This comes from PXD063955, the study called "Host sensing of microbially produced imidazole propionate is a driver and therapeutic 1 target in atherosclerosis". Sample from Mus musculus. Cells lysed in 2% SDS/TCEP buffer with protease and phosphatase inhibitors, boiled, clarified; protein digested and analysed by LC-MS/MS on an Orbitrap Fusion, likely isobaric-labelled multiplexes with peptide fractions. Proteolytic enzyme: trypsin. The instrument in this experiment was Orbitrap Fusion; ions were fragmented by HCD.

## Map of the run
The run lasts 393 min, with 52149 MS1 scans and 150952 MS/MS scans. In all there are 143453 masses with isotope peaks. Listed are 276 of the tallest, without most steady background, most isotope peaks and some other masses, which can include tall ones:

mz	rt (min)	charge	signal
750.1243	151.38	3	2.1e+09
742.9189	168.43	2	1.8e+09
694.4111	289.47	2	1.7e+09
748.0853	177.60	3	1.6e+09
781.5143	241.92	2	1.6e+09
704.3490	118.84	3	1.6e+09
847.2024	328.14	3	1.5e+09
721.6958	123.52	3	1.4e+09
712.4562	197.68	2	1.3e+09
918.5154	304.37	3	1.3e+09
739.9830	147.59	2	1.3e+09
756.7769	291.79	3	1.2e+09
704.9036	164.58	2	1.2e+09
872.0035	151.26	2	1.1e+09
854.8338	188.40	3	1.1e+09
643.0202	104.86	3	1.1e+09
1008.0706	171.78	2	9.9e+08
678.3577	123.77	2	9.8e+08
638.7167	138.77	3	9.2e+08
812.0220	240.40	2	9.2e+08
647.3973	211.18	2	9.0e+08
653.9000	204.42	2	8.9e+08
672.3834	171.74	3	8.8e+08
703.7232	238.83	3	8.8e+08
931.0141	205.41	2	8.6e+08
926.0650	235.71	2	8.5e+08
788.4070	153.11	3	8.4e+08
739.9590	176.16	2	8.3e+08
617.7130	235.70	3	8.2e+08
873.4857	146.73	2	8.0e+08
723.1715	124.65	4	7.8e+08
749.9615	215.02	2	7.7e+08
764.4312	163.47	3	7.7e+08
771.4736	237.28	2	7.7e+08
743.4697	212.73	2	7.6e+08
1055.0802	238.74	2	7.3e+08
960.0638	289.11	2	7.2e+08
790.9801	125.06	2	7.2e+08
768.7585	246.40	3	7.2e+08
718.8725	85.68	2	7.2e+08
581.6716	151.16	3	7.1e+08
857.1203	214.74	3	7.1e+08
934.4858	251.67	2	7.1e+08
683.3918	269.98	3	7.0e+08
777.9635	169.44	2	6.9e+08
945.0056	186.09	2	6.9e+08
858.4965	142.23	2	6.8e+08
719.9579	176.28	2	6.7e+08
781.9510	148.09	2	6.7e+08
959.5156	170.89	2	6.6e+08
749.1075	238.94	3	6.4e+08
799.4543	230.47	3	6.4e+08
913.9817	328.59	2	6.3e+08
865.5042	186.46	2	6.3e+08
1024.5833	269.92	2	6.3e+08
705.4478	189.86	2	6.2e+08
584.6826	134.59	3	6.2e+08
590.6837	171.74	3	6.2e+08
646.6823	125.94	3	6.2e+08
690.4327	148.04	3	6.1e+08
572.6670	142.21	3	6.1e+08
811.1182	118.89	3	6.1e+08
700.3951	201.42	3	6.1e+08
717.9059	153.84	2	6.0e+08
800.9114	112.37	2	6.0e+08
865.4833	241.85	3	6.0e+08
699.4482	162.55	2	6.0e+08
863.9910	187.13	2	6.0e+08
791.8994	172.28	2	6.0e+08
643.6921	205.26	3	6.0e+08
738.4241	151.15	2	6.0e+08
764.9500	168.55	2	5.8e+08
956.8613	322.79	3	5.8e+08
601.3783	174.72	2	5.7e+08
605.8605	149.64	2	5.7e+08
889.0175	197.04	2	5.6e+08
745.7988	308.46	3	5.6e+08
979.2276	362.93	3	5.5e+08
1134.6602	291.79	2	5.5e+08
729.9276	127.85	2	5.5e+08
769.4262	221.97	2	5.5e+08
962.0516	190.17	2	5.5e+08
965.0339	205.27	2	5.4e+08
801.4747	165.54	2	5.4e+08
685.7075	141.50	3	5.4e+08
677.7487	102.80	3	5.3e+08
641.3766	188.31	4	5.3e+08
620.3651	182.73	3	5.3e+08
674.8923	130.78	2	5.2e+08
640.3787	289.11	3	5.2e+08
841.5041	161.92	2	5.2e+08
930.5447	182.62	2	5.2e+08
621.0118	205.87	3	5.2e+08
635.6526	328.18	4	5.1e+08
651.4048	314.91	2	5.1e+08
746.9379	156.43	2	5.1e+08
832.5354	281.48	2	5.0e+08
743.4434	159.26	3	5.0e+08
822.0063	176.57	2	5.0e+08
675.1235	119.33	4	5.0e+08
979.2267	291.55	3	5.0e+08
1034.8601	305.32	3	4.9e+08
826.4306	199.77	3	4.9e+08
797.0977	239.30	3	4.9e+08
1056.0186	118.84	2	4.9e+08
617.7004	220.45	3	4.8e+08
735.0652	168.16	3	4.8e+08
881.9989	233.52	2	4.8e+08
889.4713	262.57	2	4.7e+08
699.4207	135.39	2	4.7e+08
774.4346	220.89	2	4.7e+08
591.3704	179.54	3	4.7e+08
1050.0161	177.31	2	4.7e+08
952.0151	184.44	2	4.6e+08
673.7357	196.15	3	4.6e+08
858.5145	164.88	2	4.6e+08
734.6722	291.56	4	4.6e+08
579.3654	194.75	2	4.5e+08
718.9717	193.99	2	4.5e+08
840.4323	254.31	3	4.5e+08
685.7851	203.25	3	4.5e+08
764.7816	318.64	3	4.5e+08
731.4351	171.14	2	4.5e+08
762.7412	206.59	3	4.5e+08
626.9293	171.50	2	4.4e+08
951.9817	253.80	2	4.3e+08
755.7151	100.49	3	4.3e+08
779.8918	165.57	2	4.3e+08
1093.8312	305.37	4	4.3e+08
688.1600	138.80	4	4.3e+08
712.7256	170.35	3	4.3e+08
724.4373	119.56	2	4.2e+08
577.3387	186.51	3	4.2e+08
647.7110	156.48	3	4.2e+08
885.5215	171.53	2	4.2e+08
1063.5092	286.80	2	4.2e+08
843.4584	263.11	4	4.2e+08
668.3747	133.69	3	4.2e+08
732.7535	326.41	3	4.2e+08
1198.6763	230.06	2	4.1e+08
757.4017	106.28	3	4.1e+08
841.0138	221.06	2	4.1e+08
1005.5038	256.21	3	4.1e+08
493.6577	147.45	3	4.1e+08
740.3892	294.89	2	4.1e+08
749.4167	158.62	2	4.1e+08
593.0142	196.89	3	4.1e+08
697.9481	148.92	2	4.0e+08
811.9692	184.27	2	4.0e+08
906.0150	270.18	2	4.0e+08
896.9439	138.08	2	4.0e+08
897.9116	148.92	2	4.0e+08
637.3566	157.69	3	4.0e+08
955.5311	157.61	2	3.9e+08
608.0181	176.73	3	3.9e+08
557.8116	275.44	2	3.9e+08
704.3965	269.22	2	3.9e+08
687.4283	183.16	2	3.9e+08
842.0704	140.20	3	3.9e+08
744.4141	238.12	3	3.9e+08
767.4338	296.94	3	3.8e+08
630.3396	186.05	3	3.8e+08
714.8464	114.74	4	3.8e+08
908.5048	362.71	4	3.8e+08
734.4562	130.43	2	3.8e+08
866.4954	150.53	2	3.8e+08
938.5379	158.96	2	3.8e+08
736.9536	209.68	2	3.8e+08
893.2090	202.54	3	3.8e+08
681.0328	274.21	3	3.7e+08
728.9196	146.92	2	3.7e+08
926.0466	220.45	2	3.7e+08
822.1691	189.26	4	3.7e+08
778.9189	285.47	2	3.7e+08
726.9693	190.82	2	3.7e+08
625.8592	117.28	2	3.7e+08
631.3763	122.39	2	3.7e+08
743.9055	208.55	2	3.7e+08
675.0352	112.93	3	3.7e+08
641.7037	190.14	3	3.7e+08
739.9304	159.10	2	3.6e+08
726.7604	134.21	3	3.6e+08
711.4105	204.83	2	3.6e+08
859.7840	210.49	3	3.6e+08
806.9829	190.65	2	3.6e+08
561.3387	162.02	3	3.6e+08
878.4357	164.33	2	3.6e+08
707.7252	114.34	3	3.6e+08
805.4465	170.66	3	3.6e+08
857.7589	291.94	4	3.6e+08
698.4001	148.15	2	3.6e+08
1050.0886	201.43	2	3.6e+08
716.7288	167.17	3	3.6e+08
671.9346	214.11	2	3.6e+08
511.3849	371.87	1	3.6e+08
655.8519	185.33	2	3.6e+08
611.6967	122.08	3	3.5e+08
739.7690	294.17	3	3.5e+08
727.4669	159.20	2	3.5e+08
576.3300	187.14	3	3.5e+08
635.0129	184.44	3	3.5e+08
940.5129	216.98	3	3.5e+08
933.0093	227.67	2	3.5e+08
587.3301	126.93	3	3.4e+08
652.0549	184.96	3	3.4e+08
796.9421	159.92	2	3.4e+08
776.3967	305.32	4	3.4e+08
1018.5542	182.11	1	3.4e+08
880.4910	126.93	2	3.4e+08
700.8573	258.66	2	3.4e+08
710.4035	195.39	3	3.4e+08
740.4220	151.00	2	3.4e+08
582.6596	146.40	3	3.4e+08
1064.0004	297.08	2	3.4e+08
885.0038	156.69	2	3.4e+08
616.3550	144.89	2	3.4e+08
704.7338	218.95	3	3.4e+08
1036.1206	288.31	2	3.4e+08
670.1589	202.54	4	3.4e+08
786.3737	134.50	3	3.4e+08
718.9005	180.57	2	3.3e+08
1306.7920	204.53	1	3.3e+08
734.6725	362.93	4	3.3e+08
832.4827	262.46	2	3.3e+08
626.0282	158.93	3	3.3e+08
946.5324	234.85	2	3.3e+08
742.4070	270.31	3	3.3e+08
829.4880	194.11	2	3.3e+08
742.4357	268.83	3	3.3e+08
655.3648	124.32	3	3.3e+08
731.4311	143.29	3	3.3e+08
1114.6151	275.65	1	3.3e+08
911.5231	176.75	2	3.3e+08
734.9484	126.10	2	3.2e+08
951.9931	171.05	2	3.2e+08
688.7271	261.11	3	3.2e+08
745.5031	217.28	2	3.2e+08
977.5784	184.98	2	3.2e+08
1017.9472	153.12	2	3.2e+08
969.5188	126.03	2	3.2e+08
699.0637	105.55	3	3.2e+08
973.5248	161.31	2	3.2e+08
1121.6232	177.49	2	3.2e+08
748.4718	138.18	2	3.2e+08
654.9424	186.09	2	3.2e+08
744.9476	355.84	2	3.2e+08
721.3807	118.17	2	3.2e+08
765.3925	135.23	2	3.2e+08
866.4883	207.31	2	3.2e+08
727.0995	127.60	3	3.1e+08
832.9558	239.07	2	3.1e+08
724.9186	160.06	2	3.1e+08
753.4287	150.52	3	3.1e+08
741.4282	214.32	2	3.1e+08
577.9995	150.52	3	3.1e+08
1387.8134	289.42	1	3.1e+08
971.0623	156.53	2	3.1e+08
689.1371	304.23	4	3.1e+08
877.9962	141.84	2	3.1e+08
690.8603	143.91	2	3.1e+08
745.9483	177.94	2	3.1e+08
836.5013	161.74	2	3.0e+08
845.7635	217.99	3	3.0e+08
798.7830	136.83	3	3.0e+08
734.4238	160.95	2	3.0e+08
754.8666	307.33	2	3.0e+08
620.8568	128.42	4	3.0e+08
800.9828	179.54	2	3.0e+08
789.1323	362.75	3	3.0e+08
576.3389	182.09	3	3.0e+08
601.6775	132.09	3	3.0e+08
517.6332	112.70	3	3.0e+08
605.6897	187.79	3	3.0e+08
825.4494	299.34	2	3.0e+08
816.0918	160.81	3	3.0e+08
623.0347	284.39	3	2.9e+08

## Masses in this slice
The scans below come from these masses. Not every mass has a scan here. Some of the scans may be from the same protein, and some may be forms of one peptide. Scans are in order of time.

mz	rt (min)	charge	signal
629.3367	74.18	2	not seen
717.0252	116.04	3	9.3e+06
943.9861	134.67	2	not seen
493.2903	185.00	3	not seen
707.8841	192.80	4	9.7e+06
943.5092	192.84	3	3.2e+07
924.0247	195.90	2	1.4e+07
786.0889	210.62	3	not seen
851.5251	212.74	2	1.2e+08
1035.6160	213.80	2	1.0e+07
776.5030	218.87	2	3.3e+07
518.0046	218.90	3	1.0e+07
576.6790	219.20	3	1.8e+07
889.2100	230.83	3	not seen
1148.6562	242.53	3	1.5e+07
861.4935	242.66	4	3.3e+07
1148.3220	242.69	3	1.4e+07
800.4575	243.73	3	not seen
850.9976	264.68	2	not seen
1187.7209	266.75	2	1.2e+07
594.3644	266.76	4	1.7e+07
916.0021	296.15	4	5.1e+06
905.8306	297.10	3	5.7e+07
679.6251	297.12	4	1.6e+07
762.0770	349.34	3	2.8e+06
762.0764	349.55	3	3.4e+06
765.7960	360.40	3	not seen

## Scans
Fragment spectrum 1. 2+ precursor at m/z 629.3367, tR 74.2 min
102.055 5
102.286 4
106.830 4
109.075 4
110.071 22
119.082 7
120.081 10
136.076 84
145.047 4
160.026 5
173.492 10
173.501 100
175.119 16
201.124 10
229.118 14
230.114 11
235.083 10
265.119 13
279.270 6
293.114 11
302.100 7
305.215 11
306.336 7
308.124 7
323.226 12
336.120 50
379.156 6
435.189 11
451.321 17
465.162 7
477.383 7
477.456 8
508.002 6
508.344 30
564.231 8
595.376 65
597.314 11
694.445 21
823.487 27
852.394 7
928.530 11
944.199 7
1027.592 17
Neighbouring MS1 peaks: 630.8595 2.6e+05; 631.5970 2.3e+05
Fragment ions:
451.321 → y1 +K[TMTpro]
508.344 → y2 +G
595.376 → y3 +S
694.445 → y4 +V
823.487 → y5 +E
336.120 → b3 +DGY
435.189 → b4 +V
564.231 → b5 +E
308.124 → a3
201.124 → internal-VE-CO
229.118 → internal-VE
102.055 → immonium E
136.076 → immonium Y
305.215 → tag ion
Peptide: DGYVEVSGK[TMTpro] [confident, 99%]
Protein: Heat shock protein beta-8 (Hspb8, Q9JK92)

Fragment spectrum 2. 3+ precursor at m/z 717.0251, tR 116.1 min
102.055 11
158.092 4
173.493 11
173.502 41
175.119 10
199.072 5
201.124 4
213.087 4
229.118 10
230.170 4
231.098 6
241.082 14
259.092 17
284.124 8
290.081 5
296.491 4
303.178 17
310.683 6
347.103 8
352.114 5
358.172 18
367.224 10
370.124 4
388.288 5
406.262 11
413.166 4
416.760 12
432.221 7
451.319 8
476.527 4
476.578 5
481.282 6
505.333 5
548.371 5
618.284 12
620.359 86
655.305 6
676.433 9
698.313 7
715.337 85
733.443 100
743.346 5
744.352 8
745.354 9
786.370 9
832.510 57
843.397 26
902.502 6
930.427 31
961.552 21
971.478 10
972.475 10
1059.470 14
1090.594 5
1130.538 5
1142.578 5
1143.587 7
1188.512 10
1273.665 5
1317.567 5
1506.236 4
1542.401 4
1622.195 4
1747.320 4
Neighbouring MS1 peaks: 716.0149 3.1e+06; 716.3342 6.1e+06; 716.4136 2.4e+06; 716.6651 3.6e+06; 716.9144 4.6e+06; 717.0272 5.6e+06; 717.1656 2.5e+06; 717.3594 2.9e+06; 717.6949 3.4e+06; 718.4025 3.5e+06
Fragment ions:
175.119 → y1 +R
303.178 → y2 +Q
432.221 → y3 +E
618.284 → y5 +GE
715.337 → y6 +P
358.172 → y6++
786.370 → y7 +A
843.397 → y8 +G
930.427 → y9 +S
1059.470 → y10 +E
1188.512 → y11 +E
1317.567 → y12 +E
406.262 → b1 +[TMTpro]-T
505.333 → b2 +V
620.359 → b3 +D
733.443 → b4 +I
832.510 → b5 +V
961.552 → b6 +E
1090.594 → b7 +E
158.092 → y1-NH3
698.313 → y6-NH3
201.124 → internal-DI-CO
229.118 → internal-DI
231.098 → internal-EE-CO
241.082 → internal-EE-H2O
259.092 → internal-EE
284.124 → internal-PGE
413.166 → internal-PGEE
102.055 → immonium E
Peptide: [TMTpro]-TVDIVEEESGAPGEEQR [confident, 99%]
Protein: Pre-mRNA-splicing factor ATP-dependent RNA helicase DHX16 (Dhx16, Q921Y1)

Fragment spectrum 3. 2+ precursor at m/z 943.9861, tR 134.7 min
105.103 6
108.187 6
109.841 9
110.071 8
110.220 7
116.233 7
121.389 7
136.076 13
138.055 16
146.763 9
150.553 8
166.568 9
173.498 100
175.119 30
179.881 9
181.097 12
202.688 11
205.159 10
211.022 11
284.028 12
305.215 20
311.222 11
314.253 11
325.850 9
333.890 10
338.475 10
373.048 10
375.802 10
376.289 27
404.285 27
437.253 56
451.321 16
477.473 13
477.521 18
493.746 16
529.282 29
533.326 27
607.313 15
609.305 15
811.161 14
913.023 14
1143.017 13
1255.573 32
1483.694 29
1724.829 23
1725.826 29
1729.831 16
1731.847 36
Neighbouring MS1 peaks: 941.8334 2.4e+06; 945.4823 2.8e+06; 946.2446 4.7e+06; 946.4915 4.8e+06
Fragment ions:
175.119 → y1 +R
437.253 → y3 +YV
609.305 → y5 +GD
1255.573 → y11
1483.694 → y13 +EV
404.285 → b1 +[TMTpro]-V
533.326 → b2 +E
376.289 → a1
136.076 → immonium Y
305.215 → tag ion
Peptide: [TMTpro]-VEVGLTSC[Carbamidomethyl]QGDYVR [fairly confident, 90%]
Protein: Pre-mRNA-splicing factor ATP-dependent RNA helicase DHX16 (Dhx16, Q921Y1)

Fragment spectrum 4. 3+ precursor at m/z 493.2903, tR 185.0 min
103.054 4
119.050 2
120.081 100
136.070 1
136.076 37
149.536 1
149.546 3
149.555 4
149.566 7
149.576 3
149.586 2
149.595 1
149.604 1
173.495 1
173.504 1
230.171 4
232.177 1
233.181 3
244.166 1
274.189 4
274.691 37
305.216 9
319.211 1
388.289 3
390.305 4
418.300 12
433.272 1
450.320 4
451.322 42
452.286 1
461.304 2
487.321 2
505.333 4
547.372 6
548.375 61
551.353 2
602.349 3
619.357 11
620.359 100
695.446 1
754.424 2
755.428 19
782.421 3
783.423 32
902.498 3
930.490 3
Fragment ions:
451.322 → y1 +K[TMTpro]
548.375 → y2 +P
274.691 → y2++
695.446 → y3 +F
418.300 → b1 +[TMTpro]-L
505.333 → b2 +S
620.359 → b3 +D
783.423 → b4 +Y
930.490 → b5 +F
487.321 → b2-H2O
602.349 → b3-H2O
390.305 → a1
755.428 → a4
902.498 → a5
120.081 → immonium F
136.076 → immonium Y
305.216 → tag ion
Peptide: [TMTpro]-LSDYFPK[TMTpro] [confident, 99%]
Protein: Cytochrome c1, heme protein, mitochondrial (Cyc1, Q9D0M3)

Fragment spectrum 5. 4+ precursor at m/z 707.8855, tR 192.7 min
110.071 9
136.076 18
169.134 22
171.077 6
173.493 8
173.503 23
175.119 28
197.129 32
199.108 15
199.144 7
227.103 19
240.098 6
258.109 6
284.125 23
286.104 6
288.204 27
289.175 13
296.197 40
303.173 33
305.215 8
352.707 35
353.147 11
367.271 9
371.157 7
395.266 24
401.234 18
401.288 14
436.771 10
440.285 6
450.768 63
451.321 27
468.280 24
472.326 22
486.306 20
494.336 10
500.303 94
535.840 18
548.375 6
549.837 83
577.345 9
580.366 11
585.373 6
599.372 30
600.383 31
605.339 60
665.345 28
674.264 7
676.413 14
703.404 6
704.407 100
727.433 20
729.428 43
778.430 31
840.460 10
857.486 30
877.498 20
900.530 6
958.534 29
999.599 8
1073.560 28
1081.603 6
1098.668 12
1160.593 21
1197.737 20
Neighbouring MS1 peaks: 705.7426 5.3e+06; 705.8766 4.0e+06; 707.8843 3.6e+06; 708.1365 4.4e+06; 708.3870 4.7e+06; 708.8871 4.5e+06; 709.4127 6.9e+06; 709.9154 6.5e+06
Fragment ions:
175.119 → y1 +R
288.204 → y2 +L
401.288 → y3 +I
472.326 → y4 +A
600.383 → y5 +Q
729.428 → y6 +E
857.486 → y7 +Q
958.534 → y8 +T
1073.560 → y9 +D
1160.593 → y10 +S
468.280 → b1 +[TMTpro]-Y
605.339 → b2 +H
303.173 → b2++
704.407 → b3 +V
352.707 → b3++
401.234 → b4++ +P
900.530 → b5 +V
450.768 → b5++
999.599 → b6 +V
500.303 → b6++
1098.668 → b7 +V
549.837 → b7++
1197.737 → b8 +V
599.372 → b8++
840.460 → y7-NH3
440.285 → a1
577.345 → a2
676.413 → a3
169.134 → internal-VP-CO
197.129 → internal-VP
199.108 → internal-PE-CO
199.144 → internal-VV
227.103 → internal-PE
240.098 → internal-QE-H2O
258.109 → internal-QE
284.125 → internal-PEG
296.197 → internal-VPV
371.157 → internal-PEGS
395.266 → internal-VPVV
494.336 → internal-PVVVV
110.071 → immonium H
136.076 → immonium Y
305.215 → tag ion
Peptide: [TMTpro]-YHVPVVVVPEGSTSDTQEQAILR [confident, 99%]
Protein: Dolichyl-diphosphooligosaccharide--protein glycosyltransferase subunit 2 (Rpn2, Q9DBG6)

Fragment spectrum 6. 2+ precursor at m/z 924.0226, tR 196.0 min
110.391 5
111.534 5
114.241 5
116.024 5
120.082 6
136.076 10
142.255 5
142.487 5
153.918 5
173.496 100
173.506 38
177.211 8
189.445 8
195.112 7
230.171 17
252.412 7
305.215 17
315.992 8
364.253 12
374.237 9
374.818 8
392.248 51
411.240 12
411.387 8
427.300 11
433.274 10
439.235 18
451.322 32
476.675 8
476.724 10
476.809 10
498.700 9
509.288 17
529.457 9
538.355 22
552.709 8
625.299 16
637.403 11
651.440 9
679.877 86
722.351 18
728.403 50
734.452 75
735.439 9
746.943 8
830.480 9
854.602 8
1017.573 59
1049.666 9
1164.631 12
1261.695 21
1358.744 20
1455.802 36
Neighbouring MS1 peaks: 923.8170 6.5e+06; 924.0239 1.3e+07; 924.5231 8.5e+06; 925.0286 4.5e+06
Fragment ions:
451.322 → y1 +K[TMTpro]
637.403 → y2 +W
734.452 → y3 +P
1017.573 → y6 +PGE
509.288 → y6++
1164.631 → y7 +F
1261.695 → y8 +P
1358.744 → y9 +P
679.877 → y9++
1455.802 → y10 +P
728.403 → y10++
392.248 → b1 +[TMTpro]-S
830.480 → b5
364.253 → a1
195.112 → internal-PP
439.235 → internal-PPPF
625.299 → internal-PPFPGE
120.082 → immonium F
305.215 → tag ion
Peptide: [TMTpro]-SPPPFPGEPWK[TMTpro] [confident, 99%]
Protein: Heat shock protein beta-8 (Hspb8, Q9JK92)

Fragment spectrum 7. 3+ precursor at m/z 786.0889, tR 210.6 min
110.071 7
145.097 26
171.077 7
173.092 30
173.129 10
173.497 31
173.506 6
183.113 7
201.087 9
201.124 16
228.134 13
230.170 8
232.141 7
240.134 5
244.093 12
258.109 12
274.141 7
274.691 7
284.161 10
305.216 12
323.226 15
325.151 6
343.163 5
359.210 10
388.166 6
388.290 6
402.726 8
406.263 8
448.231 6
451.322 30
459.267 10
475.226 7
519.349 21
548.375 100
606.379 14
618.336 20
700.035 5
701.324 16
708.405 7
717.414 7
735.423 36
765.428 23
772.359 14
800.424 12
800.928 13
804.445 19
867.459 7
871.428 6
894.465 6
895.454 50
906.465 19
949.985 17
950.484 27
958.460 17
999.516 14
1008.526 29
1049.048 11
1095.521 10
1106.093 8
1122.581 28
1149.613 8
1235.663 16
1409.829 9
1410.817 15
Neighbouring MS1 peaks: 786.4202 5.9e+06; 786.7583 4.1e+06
Fragment ions:
451.322 → y1 +K[TMTpro]
548.375 → y2 +P
274.691 → y2++
708.405 → y3 +C[Carbamidomethyl]
765.428 → y4 +G
894.465 → y5 +E
406.263 → b1 +[TMTpro]-T
519.349 → b2 +I
606.379 → b3 +S
735.423 → b4 +E
895.454 → b5 +C[Carbamidomethyl]
1122.581 → b7 +LN
1235.663 → b8 +L
717.414 → b4-H2O
867.459 → a5
388.166 → internal-C[Carbamidomethyl]LN
305.216 → tag ion
Peptide: [TMTpro]-TISEC[Carbamidomethyl]LNLINEGC[Carbamidomethyl]PK[TMTpro] [confident, 99%]
Protein: Cytoskeleton-associated protein 2 (Ckap2, Q3V1H1)

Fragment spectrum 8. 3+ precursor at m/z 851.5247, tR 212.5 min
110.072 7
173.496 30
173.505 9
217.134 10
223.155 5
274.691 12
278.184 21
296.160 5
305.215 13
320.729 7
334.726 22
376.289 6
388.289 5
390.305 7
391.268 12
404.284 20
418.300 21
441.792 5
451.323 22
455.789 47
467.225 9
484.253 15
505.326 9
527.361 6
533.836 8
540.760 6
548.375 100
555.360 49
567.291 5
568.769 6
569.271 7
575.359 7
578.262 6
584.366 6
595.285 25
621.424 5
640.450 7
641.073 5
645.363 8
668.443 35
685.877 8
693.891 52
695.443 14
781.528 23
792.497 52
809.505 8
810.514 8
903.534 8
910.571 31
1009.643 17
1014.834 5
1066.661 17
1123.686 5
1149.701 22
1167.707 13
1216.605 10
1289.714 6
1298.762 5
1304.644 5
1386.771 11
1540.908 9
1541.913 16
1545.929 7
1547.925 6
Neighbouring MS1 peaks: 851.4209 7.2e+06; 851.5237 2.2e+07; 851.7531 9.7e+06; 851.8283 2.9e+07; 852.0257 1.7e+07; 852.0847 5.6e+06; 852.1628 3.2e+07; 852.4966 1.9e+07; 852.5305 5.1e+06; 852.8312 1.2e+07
Fragment ions:
451.323 → y1 +K[TMTpro]
555.360 → b2 +[TMTpro]-HI
278.184 → b2++
668.443 → b3 +I
334.726 → b3++
781.528 → b4 +I
391.268 → b4++
1009.643 → b6 +DI
505.326 → b6++
527.361 → a2
640.450 → a3
110.072 → immonium H
305.215 → tag ion
Peptide: [TMTpro]-HIIIDILTTK[TMTpro]SQEK[TMTpro] at M+1 [doubtful, 30%] / something else [leaning, 70%]
Protein: Cytoskeleton-associated protein 2 (Ckap2, Q3V1H1), if the peptide is right

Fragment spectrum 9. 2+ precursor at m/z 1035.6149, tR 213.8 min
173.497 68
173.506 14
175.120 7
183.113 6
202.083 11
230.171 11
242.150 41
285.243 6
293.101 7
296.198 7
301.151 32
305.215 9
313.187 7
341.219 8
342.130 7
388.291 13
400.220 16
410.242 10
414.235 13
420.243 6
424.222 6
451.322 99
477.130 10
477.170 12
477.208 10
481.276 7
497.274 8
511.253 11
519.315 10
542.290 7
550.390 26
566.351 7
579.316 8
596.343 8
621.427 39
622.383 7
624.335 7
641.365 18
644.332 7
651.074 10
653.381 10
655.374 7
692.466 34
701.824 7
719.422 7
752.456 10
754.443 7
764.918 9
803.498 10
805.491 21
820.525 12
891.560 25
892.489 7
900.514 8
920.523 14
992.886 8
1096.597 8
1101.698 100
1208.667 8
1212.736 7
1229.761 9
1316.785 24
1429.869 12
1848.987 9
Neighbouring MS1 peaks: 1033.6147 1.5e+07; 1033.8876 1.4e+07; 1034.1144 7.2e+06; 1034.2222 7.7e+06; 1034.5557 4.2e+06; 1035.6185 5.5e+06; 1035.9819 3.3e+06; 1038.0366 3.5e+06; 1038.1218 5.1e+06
Fragment ions:
451.322 → y1 +K[TMTpro]
550.390 → y2 +V
621.427 → y3 +A
692.466 → y4 +A
820.525 → y5 +Q
891.560 → y6 +A
1101.698 → y8 +PL
1229.761 → y9 +Q
1316.785 → y10 +S
1429.869 → y11 +L
242.150 → b2 +LQ
341.219 → b3 +V
542.290 → b5 +SN
641.365 → b6 +V
754.443 → b7 +L
803.498 → y5-NH3
1212.736 → y9-NH3
410.242 → b4-H2O
624.335 → b6-NH3
202.083 → internal-SN
301.151 → internal-VSN
313.187 → internal-LAQ
400.220 → internal-VSNV
414.235 → internal-SNVL
481.276 → internal-PLAQA
305.215 → tag ion
Peptide: LQVSNVLSQPLAQAAVK[TMTpro] [confident, 99%]
Protein: Dolichyl-diphosphooligosaccharide--protein glycosyltransferase subunit 2 (Rpn2, Q9DBG6)

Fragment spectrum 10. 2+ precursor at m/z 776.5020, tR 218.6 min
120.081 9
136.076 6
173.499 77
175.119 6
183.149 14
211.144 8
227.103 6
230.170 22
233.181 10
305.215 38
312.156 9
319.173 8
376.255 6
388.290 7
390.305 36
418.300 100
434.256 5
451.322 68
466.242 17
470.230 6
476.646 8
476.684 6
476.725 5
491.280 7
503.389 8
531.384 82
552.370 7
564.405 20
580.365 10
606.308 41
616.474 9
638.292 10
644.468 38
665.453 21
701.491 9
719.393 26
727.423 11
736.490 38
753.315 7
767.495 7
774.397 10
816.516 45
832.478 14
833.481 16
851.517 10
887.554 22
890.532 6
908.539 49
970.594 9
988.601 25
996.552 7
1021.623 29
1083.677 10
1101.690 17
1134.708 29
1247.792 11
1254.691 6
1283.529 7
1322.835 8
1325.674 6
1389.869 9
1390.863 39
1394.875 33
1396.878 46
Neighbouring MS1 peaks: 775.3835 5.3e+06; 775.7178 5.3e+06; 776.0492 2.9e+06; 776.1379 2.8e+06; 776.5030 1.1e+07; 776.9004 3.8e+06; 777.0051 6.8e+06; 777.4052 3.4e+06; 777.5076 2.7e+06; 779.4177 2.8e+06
Fragment ions:
451.322 → y1 +K[TMTpro]
564.405 → y2 +L
665.453 → y3 +T
736.490 → y4 +A
851.517 → y5 +D
908.539 → y6 +G
1021.623 → y7 +I
1134.708 → y8 +I
418.300 → b1 +[TMTpro]-L
531.384 → b2 +I
644.468 → b3 +I
701.491 → b4 +G
816.516 → b5 +D
887.554 → b6 +A
988.601 → b7 +T
1101.690 → b8 +L
890.532 → y6-H2O
970.594 → b7-H2O
1083.677 → b8-H2O
390.305 → a1
503.389 → a2
616.474 → a3
767.495 → p-H2O++
305.215 → tag ion
Peptide: [TMTpro]-LIIGDATLK[TMTpro] [confident, 99%]
Protein: Dolichyl-diphosphooligosaccharide--protein glycosyltransferase subunit 2 (Rpn2, Q9DBG6)

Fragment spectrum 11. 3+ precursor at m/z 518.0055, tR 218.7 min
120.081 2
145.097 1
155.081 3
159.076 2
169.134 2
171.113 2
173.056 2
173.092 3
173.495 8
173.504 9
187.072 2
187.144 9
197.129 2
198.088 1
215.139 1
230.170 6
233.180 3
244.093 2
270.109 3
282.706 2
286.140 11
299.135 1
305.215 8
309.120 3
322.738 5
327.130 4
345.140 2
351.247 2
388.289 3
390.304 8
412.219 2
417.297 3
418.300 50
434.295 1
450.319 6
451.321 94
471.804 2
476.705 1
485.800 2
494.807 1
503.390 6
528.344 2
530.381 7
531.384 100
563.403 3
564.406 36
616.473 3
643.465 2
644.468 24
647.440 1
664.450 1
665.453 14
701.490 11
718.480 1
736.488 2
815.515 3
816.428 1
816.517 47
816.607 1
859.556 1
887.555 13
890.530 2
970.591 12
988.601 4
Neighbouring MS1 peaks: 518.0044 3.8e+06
The same neutral mass as scan 10, at another charge and at about the same time. The peaks in common include that scan's b4, b5, b6, b7, y1, y2, y3 and y4.
Fragment ions:
451.321 → y1 +K[TMTpro]
564.406 → y2 +L
282.706 → y2++
665.453 → y3 +T
736.488 → y4 +A
418.300 → b1 +[TMTpro]-L
531.384 → b2 +I
644.468 → b3 +I
701.490 → b4 +G
816.517 → b5 +D
887.555 → b6 +A
988.601 → b7 +T
434.295 → y1-NH3
647.440 → y3-H2O
718.480 → y4-H2O
890.530 → y6-H2O
970.591 → b7-H2O
390.304 → a1
503.390 → a2
616.473 → a3
859.556 → a6
145.097 → internal-AT-CO
155.081 → internal-AT-H2O
159.076 → internal-DA-CO
171.113 → internal-IG
173.056 → internal-GD
173.092 → internal-AT
187.072 → internal-DA
187.144 → internal-TL-CO
197.129 → internal-TL-H2O
215.139 → internal-TL
244.093 → internal-GDA
286.140 → internal-IGD
345.140 → internal-GDAT
305.215 → tag ion
Peptide: [TMTpro]-LIIGDATLK[TMTpro] [confident, 99%]
Protein: Dolichyl-diphosphooligosaccharide--protein glycosyltransferase subunit 2 (Rpn2, Q9DBG6)

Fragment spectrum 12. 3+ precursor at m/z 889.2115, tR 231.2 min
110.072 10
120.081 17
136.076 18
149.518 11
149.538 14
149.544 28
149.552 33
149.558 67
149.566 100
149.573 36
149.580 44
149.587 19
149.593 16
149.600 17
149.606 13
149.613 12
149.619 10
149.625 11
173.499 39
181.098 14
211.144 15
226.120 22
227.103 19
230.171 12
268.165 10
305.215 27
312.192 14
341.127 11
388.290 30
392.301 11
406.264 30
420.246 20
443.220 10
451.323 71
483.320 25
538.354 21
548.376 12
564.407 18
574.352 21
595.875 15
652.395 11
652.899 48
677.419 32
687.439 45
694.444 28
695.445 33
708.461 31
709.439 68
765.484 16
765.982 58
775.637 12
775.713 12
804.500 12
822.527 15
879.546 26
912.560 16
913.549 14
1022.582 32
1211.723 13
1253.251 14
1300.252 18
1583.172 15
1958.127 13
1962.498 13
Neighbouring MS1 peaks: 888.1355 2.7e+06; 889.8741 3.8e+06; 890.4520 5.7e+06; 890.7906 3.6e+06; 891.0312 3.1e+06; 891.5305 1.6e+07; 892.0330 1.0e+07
Fragment ions:
451.323 → y1 +K[TMTpro]
564.407 → y2 +I
708.461 → y4 +GS
1022.582 → y7 +NAE
420.246 → b1 +[TMTpro]-D
483.320 → b3++ +LK[TMTpro]
595.875 → b5++ +PQ
652.899 → b6++ +N
709.439 → b7++ +L
765.982 → b8++ +L
822.527 → b9++ +I
879.546 → b10++ +N
305.215 → tag ion
Peptide: [TMTpro]-DLK[TMTpro]PQNLLINAEGSIK[TMTpro] [confident, 99%]
Protein: Cyclin-dependent kinase 2 (Cdk2, P97377)

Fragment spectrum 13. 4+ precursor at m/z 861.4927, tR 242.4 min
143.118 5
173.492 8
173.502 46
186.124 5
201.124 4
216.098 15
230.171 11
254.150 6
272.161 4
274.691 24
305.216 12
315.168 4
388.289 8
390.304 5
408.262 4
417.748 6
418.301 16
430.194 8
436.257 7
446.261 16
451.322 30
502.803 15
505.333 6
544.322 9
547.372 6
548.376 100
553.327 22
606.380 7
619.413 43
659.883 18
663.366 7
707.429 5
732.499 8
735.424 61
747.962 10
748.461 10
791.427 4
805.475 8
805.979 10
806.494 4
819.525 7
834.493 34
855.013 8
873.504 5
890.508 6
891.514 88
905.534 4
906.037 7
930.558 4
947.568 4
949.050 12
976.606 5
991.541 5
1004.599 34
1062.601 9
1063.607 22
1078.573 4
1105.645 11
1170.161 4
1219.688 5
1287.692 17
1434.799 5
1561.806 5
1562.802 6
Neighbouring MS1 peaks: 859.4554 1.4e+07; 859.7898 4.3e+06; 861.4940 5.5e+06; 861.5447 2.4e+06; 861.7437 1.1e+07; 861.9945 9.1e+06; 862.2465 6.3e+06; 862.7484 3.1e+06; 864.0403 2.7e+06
Fragment ions:
451.322 → y1 +K[TMTpro]
548.376 → y2 +P
274.691 → y2++
619.413 → y3 +A
732.499 → y4 +I
819.525 → y5 +S
747.962 → y8++ +K[TMTpro]DQ
805.475 → y9++ +D
855.013 → y10++ +V
905.534 → y11++ +T
949.050 → y12++ +S
418.301 → b1 +[TMTpro]-I
505.333 → b2 +S
606.380 → b3 +T
735.424 → b4 +E
834.493 → b5 +V
891.514 → b6 +G
1004.599 → b7 +I
1105.645 → b8 +T
1219.688 → b9 +N
930.558 → y6-NH3
873.504 → b6-H2O
390.304 → a1
707.429 → a4
806.494 → a5
976.606 → a7
201.124 → internal-LS
216.098 → internal-TN
254.150 → internal-GIT-H2O
272.161 → internal-GIT
315.168 → internal-TNV
430.194 → internal-TNVD
663.366 → internal-DK[TMTpro]D
791.427 → internal-DK[TMTpro]DQ
305.216 → tag ion
748.461 → y8++ isotope
805.979 → y9++ isotope
906.037 → y11++ isotope
Peptide: [TMTpro]-ISTEVGITNVDLSTVDK[TMTpro]DQSIAPK[TMTpro] [confident, 99%]
Protein: Dolichyl-diphosphooligosaccharide--protein glycosyltransferase subunit 2 (Rpn2, Q9DBG6)

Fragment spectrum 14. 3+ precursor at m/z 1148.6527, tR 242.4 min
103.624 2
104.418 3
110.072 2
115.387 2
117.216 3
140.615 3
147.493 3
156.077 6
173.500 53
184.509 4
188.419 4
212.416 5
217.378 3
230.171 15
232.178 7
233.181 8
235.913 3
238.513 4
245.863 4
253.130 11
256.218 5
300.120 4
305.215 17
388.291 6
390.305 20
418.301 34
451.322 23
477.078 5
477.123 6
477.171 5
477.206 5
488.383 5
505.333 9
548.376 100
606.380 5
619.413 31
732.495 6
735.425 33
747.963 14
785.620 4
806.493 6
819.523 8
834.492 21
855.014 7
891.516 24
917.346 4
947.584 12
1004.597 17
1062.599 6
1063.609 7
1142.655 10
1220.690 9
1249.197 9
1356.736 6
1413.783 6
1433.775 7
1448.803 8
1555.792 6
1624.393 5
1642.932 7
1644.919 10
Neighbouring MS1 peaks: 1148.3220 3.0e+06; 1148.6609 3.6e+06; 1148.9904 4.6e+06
Relative to scan 13, this peptide measures about 0.99 Da heavier. The peaks in common include that scan's b7, y1, y2, y3, y4, y5, y8++ and y10++. Shifted by that mass: that scan's b9 to 1220.690.
Fragment ions:
451.322 → y1 +K[TMTpro]
548.376 → y2 +P
619.413 → y3 +A
732.495 → y4 +I
819.523 → y5 +S
947.584 → y6 +Q
747.963 → y8++ +K[TMTpro]D
855.014 → y10++ +VD
418.301 → b1 +[TMTpro]-I
505.333 → b2 +S
606.380 → b3 +T
735.425 → b4 +E
834.492 → b5 +V
891.516 → b6 +G
1004.597 → b7 +I
1220.690 → b9 +TN[Deamidated]
1249.197 → b18++
1356.736 → b20++ +QS
1448.803 → b22++ +IA
390.305 → a1
806.493 → a5
1142.655 → p-H2O+++
305.215 → tag ion
Peptide: [TMTpro]-ISTEVGITN[Deamidated]VDLSTVDK[TMTpro]DQSIAPK[TMTpro] [tentative, 50%] / [TMTpro]-ISTEVGITNVDLSTVDK[TMTpro]DQSIAPK[TMTpro] at M+1 [doubtful, 10%] / something else [tentative, 40%]
Protein: Dolichyl-diphosphooligosaccharide--protein glycosyltransferase subunit 2 (Rpn2, Q9DBG6), if the peptide is right

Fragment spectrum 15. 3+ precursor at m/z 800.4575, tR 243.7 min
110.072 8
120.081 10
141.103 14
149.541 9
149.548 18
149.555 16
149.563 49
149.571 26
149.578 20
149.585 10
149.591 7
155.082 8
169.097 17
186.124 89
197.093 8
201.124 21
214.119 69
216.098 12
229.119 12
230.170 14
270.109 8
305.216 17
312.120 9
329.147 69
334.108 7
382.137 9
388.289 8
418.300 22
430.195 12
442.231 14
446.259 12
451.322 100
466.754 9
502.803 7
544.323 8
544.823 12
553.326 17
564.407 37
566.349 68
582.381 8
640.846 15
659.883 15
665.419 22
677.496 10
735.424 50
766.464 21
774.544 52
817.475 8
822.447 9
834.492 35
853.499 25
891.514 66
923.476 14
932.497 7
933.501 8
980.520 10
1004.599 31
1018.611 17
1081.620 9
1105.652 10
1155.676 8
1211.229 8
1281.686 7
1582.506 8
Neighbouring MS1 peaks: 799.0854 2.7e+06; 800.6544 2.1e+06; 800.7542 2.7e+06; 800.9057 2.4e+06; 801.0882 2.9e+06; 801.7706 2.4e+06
Against scan 13, this peptide measures about 1043.59 Da lighter. Recurring here: scan 13's b1, b4, b5, b6, b7, b8 and y1.
Fragment ions:
451.322 → y1 +K[TMTpro]
566.349 → y2 +D
665.419 → y3 +V
766.464 → y4 +T
853.499 → y5 +S
1081.620 → y7 +DL
418.300 → b1 +[TMTpro]-I
735.424 → b4 +STE
834.492 → b5 +V
891.514 → b6 +G
1004.599 → b7 +I
1105.652 → b8 +T
329.147 → internal-NVD
430.195 → internal-TNVD
442.231 → internal-NVDL
305.216 → tag ion
Peptide: [TMTpro]-ISTEVGITNVDLSTVDK[TMTpro] [confident, 99%]
Protein: Dolichyl-diphosphooligosaccharide--protein glycosyltransferase subunit 2 (Rpn2, Q9DBG6)

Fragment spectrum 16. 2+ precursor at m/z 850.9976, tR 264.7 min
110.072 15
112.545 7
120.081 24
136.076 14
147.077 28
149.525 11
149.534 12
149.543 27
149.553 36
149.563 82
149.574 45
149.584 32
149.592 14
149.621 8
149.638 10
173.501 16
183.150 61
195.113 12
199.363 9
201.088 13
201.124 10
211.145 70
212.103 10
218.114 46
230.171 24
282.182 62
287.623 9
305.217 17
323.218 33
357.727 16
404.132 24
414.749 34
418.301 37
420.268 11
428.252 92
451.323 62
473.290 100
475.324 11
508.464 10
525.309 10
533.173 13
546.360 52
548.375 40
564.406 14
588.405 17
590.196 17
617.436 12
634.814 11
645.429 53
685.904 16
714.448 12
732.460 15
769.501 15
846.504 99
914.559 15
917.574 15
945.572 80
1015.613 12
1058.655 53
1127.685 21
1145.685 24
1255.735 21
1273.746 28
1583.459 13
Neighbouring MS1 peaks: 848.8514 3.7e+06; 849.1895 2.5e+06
Fragment ions:
147.077 → y1 +Q
218.114 → y2 +A
428.252 → y4 +PL
418.301 → b1 +[TMTpro]-L
546.360 → b2 +Q
645.429 → b3 +V
732.460 → b4 +S
846.504 → b5 +N
945.572 → b6 +V
1058.655 → b7 +L
1145.685 → b8 +S
1273.746 → b9 +Q
201.088 → y2-NH3
714.448 → b4-H2O
1127.685 → b8-H2O
1255.735 → b9-H2O
617.436 → a3
917.574 → a6
282.182 → internal-PLA
305.217 → tag ion
Peptide: [TMTpro]-LQVSNVLSQPLAQ [confident, 99%]
Protein: Dolichyl-diphosphooligosaccharide--protein glycosyltransferase subunit 2 (Rpn2, Q9DBG6)

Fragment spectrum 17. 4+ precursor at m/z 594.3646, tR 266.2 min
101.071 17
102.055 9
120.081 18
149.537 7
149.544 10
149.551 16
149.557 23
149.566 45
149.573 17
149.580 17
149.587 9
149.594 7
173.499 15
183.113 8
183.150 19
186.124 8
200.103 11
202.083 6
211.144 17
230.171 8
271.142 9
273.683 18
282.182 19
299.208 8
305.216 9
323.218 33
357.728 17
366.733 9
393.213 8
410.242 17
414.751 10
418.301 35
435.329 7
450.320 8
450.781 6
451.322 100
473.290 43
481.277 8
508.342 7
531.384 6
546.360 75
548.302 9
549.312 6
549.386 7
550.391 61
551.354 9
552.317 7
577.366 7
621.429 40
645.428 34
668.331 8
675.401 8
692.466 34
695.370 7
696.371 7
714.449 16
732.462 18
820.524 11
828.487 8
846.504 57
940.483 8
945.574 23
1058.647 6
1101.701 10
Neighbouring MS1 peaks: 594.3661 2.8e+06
Against scan 9, this peptide measures about 304.21 Da heavier. Recurring here: scan 9's y1, y2, y3, y4, y5 and y8. Moved by the same mass: that scan's b2 to 546.360, b3 to 645.428, b5 to 846.504, b6 to 945.574.
Fragment ions:
451.322 → y1 +K[TMTpro]
550.391 → y2 +V
621.429 → y3 +A
692.466 → y4 +A
820.524 → y5 +Q
1101.701 → y8 +PLA
551.354 → y8++
418.301 → b1 +[TMTpro]-L
546.360 → b2 +Q
645.428 → b3 +V
732.462 → b4 +S
846.504 → b5 +N
945.574 → b6 +V
714.449 → b4-H2O
828.487 → b5-H2O
183.150 → internal-PL-CO
200.103 → internal-AQ
202.083 → internal-SN
211.144 → internal-PL
271.142 → internal-AQA
282.182 → internal-PLA
410.242 → internal-QPLA
481.277 → internal-PLAQA
552.317 → internal-PLAQAA
101.071 → immonium Q
305.216 → tag ion
Peptide: [TMTpro]-LQVSNVLSQPLAQAAVK[TMTpro] [confident, 99%]
Protein: Dolichyl-diphosphooligosaccharide--protein glycosyltransferase subunit 2 (Rpn2, Q9DBG6)

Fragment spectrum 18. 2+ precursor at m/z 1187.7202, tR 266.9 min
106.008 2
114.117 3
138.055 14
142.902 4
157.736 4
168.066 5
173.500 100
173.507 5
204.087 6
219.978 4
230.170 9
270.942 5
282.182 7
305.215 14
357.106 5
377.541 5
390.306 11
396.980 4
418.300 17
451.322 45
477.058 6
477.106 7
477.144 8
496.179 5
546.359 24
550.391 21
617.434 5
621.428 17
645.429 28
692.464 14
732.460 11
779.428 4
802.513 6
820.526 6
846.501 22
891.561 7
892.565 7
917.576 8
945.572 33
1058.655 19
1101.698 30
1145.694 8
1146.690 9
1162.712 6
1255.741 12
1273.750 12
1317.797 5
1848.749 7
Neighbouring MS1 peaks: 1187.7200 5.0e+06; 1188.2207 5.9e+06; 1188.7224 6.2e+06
The same neutral mass as scan 17, in a different charge state. Recurring here: that scan's b5, b6, y1, y2, y3, y4, y5 and y8.
Fragment ions:
451.322 → y1 +K[TMTpro]
550.391 → y2 +V
621.428 → y3 +A
692.464 → y4 +A
820.526 → y5 +Q
891.561 → y6 +A
1101.698 → y8 +PL
418.300 → b1 +[TMTpro]-L
546.359 → b2 +Q
645.429 → b3 +V
732.460 → b4 +S
846.501 → b5 +N
945.572 → b6 +V
1058.655 → b7 +L
1145.694 → b8 +S
1273.750 → b9 +Q
1255.741 → b9-H2O
390.306 → a1
617.434 → a3
917.576 → a6
282.182 → internal-PLA
305.215 → tag ion
892.565 → y6 isotope
1146.690 → b8 isotope
Peptide: [TMTpro]-LQVSNVLSQPLAQAAVK[TMTpro] [confident, 99%]
Protein: Dolichyl-diphosphooligosaccharide--protein glycosyltransferase subunit 2 (Rpn2, Q9DBG6)

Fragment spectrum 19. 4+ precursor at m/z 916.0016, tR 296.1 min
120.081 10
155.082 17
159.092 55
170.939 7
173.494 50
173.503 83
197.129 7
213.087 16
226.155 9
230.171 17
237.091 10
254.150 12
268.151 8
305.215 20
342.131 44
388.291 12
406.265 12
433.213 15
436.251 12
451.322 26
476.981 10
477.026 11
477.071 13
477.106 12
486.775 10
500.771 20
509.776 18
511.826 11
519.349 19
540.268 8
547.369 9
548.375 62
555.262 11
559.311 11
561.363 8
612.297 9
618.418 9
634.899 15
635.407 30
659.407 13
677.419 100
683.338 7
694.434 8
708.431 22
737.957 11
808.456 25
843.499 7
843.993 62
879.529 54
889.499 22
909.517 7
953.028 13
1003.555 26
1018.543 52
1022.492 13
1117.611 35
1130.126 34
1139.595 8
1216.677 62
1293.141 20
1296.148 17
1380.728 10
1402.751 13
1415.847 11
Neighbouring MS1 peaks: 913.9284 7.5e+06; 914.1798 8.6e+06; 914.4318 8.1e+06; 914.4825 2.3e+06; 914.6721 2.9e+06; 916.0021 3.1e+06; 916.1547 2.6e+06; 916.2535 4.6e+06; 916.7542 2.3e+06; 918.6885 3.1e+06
Fragment ions:
451.322 → y1 +K[TMTpro]
548.375 → y2 +P
879.529 → y5 +PSF
737.957 → y7++ +YK[TMTpro]
843.993 → y9++ +PD
909.517 → y10++ +M
953.028 → y11++ +S
1003.555 → y12++ +T
1130.126 → y15++ +PGV
406.265 → b1 +[TMTpro]-T
519.349 → b2 +L
677.419 → b4 +GT
889.499 → b6 +PD
1018.543 → b7 +E
1117.611 → b8 +V
1216.677 → b9 +V
1402.751 → b10 +W
659.407 → b4-H2O
155.082 → internal-PG
213.087 → internal-PD
254.150 → internal-PGV
342.131 → internal-PDE
540.268 → internal-PDEVV
808.456 → internal-PDYK[TMTpro]
120.081 → immonium F
159.092 → immonium W
305.215 → tag ion
Peptide: [TMTpro]-TLGTPDEVVWPGVTSMPDYK[TMTpro]PSFPK[TMTpro] [confident, 98%]
Protein: Cyclin-dependent kinase 2 (Cdk2, P97377)

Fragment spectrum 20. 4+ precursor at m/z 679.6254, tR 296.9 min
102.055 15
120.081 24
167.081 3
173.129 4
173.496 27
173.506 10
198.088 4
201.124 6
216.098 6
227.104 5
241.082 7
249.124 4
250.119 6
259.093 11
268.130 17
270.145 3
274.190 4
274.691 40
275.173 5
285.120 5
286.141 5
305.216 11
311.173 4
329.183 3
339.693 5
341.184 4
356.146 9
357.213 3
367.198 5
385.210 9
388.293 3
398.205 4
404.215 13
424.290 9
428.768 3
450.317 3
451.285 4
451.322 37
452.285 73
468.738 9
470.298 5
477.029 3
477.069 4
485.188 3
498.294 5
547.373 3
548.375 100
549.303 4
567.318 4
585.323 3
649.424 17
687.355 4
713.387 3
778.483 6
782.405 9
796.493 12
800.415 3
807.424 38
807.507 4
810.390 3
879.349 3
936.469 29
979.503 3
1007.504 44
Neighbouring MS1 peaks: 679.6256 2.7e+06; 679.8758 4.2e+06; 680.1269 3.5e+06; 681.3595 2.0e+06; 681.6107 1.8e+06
Fragment ions:
451.322 → y1 +K[TMTpro]
548.375 → y2 +P
274.691 → y2++
649.424 → y3 +T
796.493 → y4 +F
452.285 → b1 +[TMTpro]-F
807.424 → b4 +PEE
936.469 → b5 +E
1007.504 → b6 +A
778.483 → y4-H2O
424.290 → a1
173.129 → internal-TV-CO
198.088 → internal-SQ-H2O
201.124 → internal-TV
216.098 → internal-SQ
227.104 → internal-PE
241.082 → internal-EE-H2O
249.124 → internal-FT
259.093 → internal-EE
268.130 → internal-PST-H2O
286.141 → internal-PST
311.173 → internal-LSQ-H2O
329.183 → internal-LSQ
356.146 → internal-PEE
385.210 → internal-PSTV
485.188 → internal-PEEE
498.294 → internal-PSTVL
585.323 → internal-PSTVLS
102.055 → immonium E
120.081 → immonium F
305.216 → tag ion
Peptide: [TMTpro]-FPEEEAPSTVLSQSLFTPK[TMTpro] [fairly confident, 90%]
Protein: Dolichyl-diphosphooligosaccharide--protein glycosyltransferase subunit 2 (Rpn2, Q9DBG6)

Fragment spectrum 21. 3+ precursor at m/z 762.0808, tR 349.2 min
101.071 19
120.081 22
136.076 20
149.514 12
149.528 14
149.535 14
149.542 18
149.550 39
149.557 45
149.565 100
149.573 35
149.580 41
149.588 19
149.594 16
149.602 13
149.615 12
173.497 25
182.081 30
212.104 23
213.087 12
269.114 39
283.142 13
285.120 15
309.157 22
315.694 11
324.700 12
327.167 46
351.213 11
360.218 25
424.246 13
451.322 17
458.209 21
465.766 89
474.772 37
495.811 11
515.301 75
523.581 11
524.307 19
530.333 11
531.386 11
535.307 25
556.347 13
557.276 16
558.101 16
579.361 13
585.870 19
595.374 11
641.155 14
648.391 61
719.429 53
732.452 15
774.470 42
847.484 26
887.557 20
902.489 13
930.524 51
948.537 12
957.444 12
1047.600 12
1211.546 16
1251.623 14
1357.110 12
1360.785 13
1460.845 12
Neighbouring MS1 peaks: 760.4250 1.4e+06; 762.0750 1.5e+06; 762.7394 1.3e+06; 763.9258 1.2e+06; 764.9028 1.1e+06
Fragment ions:
182.081 → y1 +Y
269.114 → y2 +S
535.307 → b2 +[TMTpro]-ET
648.391 → b3 +L
719.429 → b4 +A
847.484 → b5 +Q
948.537 → b6 +T
1047.600 → b7 +V
930.524 → b6-H2O
309.157 → internal-PTQ-H2O
327.167 → internal-PTQ
458.209 → internal-PTQM
557.276 → internal-PTQMV
101.071 → immonium Q
136.076 → immonium Y
Peptide: [TMTpro]-ETLAQTVLAEVPTQMVSY [fairly confident, 90%]
Protein: Copine-1 (Cpne1, Q8C166)

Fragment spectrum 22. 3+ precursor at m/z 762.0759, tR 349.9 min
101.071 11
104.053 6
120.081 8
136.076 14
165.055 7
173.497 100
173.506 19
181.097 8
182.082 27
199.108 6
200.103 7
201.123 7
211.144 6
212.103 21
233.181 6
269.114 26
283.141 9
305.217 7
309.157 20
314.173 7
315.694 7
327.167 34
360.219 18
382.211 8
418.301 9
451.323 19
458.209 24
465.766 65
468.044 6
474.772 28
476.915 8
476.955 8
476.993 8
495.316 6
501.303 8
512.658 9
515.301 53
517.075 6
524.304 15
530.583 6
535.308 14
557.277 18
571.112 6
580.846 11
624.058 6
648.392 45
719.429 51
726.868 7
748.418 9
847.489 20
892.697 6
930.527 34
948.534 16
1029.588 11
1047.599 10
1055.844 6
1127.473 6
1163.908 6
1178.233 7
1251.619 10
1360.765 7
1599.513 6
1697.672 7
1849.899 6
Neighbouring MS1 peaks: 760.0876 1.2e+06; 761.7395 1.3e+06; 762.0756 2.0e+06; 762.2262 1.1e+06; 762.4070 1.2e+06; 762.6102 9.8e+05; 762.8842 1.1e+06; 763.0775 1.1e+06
The same precursor as scan 21. Recurring here: that scan's b2, b3, b4, b5, b6, b7, y1 and y2.
Fragment ions:
182.082 → y1 +Y
269.114 → y2 +S
535.308 → b2 +[TMTpro]-ET
648.392 → b3 +L
719.429 → b4 +A
847.489 → b5 +Q
948.534 → b6 +T
1047.599 → b7 +V
1360.765 → b10 +LAE
930.527 → b6-H2O
1029.588 → b7-H2O
309.157 → internal-PTQ-H2O
314.173 → internal-LAE
327.167 → internal-PTQ
458.209 → internal-PTQM
557.277 → internal-PTQMV
101.071 → immonium Q
104.053 → immonium M
136.076 → immonium Y
305.217 → tag ion
Peptide: [TMTpro]-ETLAQTVLAEVPTQMVSY [confident, 99%]
Protein: Copine-1 (Cpne1, Q8C166)

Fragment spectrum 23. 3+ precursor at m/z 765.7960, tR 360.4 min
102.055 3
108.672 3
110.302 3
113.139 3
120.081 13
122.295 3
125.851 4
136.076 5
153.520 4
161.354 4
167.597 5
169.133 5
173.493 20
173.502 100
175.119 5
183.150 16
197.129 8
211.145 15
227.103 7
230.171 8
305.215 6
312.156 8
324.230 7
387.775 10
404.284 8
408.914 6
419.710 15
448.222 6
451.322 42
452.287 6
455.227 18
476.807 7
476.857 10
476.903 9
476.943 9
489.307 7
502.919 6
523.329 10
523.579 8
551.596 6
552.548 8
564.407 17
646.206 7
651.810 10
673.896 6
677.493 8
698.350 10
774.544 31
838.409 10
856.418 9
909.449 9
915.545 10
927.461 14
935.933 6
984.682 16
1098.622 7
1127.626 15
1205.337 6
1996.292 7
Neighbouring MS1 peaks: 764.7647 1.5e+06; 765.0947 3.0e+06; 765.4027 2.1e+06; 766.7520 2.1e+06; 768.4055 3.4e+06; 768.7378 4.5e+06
Fragment ions:
451.322 → y1 +K[TMTpro]
564.407 → y2 +I
677.493 → y3 +L
774.544 → y4 +P
387.775 → y4++
984.682 → y6 +PL
452.287 → b1 +[TMTpro]-F
698.350 → b3 +MD
856.418 → b5 +AS
927.461 → b6 +A
838.409 → b5-H2O
909.449 → b6-H2O
324.230 → internal-IPL
120.081 → immonium F
305.215 → tag ion
Peptide: [TMTpro]-FMDASALTGIPLPLIK[TMTpro] [confident, 99%]
Protein: Cyclin-dependent kinase 2 (Cdk2, P97377)

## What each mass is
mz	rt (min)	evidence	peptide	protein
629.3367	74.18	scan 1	DGYVEVSGK[TMTpro]	Hspb8
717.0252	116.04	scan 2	[TMTpro]-TVDIVEEESGAPGEEQR	Dhx16
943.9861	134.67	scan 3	[TMTpro]-VEVGLTSC[Carbamidomethyl]QGDYVR	Dhx16
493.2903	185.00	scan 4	[TMTpro]-LSDYFPK[TMTpro]	Cyc1
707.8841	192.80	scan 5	[TMTpro]-YHVPVVVVPEGSTSDTQEQAILR	Rpn2
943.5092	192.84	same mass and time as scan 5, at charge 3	[TMTpro]-YHVPVVVVPEGSTSDTQEQAILR	Rpn2
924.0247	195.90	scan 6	[TMTpro]-SPPPFPGEPWK[TMTpro]	Hspb8
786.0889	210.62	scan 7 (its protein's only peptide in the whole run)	[TMTpro]-TISEC[Carbamidomethyl]LNLINEGC[Carbamidomethyl]PK[TMTpro]	Ckap2 (rests on one peptide)
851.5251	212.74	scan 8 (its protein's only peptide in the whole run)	[TMTpro]-HIIIDILTTK[TMTpro]SQEK[TMTpro] at M+1 (only a guess)	Ckap2, if the peptide is right (rests on one peptide)
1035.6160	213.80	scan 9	LQVSNVLSQPLAQAAVK[TMTpro]	Rpn2
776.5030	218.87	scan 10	[TMTpro]-LIIGDATLK[TMTpro]	Rpn2
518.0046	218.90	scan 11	[TMTpro]-LIIGDATLK[TMTpro]	Rpn2
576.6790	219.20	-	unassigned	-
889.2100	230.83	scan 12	[TMTpro]-DLK[TMTpro]PQNLLINAEGSIK[TMTpro]	Cdk2
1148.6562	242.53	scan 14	[TMTpro]-ISTEVGITN[Deamidated]VDLSTVDK[TMTpro]DQSIAPK[TMTpro] (uncertain)	Rpn2, if the peptide is right
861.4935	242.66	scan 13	[TMTpro]-ISTEVGITNVDLSTVDK[TMTpro]DQSIAPK[TMTpro]	Rpn2
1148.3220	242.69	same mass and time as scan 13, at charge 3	[TMTpro]-ISTEVGITNVDLSTVDK[TMTpro]DQSIAPK[TMTpro]	Rpn2
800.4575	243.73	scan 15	[TMTpro]-ISTEVGITNVDLSTVDK[TMTpro]	Rpn2
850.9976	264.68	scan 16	[TMTpro]-LQVSNVLSQPLAQ	Rpn2
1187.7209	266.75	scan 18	[TMTpro]-LQVSNVLSQPLAQAAVK[TMTpro]	Rpn2
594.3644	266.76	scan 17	[TMTpro]-LQVSNVLSQPLAQAAVK[TMTpro]	Rpn2
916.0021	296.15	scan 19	[TMTpro]-TLGTPDEVVWPGVTSMPDYK[TMTpro]PSFPK[TMTpro]	Cdk2
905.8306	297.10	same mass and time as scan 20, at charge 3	[TMTpro]-FPEEEAPSTVLSQSLFTPK[TMTpro]	Rpn2
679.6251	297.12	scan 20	[TMTpro]-FPEEEAPSTVLSQSLFTPK[TMTpro]	Rpn2
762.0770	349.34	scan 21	[TMTpro]-ETLAQTVLAEVPTQMVSY	Cpne1
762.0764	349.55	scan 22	[TMTpro]-ETLAQTVLAEVPTQMVSY	Cpne1
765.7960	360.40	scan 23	[TMTpro]-FMDASALTGIPLPLIK[TMTpro]	Cdk2

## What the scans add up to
- Scans 1 and 6: 2 peptides of Heat shock protein beta-8 (Hspb8, Q9JK92). These scans cover residues 87-97 and 116-124 of its 196 residues.
- Scans 2 and 3: 2 peptides of Pre-mRNA-splicing factor ATP-dependent RNA helicase DHX16 (Dhx16, Q921Y1). These scans cover residues 314-330 and 928-941 of its 1044 residues.
- Scans 5, 9, 10, 11, 13, 15, 16, 17, 18 and 20: 7 peptides of Dolichyl-diphosphooligosaccharide--protein glycosyltransferase subunit 2 (Rpn2, Q9DBG6). These scans cover residues 267-306, 369-392, 483-491 and 505-523 of its 631 residues. Scan 14 may belong here too.
- Scans 12, 19 and 23: 3 peptides of Cyclin-dependent kinase 2 (Cdk2, P97377). These scans cover residues 90-105, 127-142 and 266-290 of its 346 residues.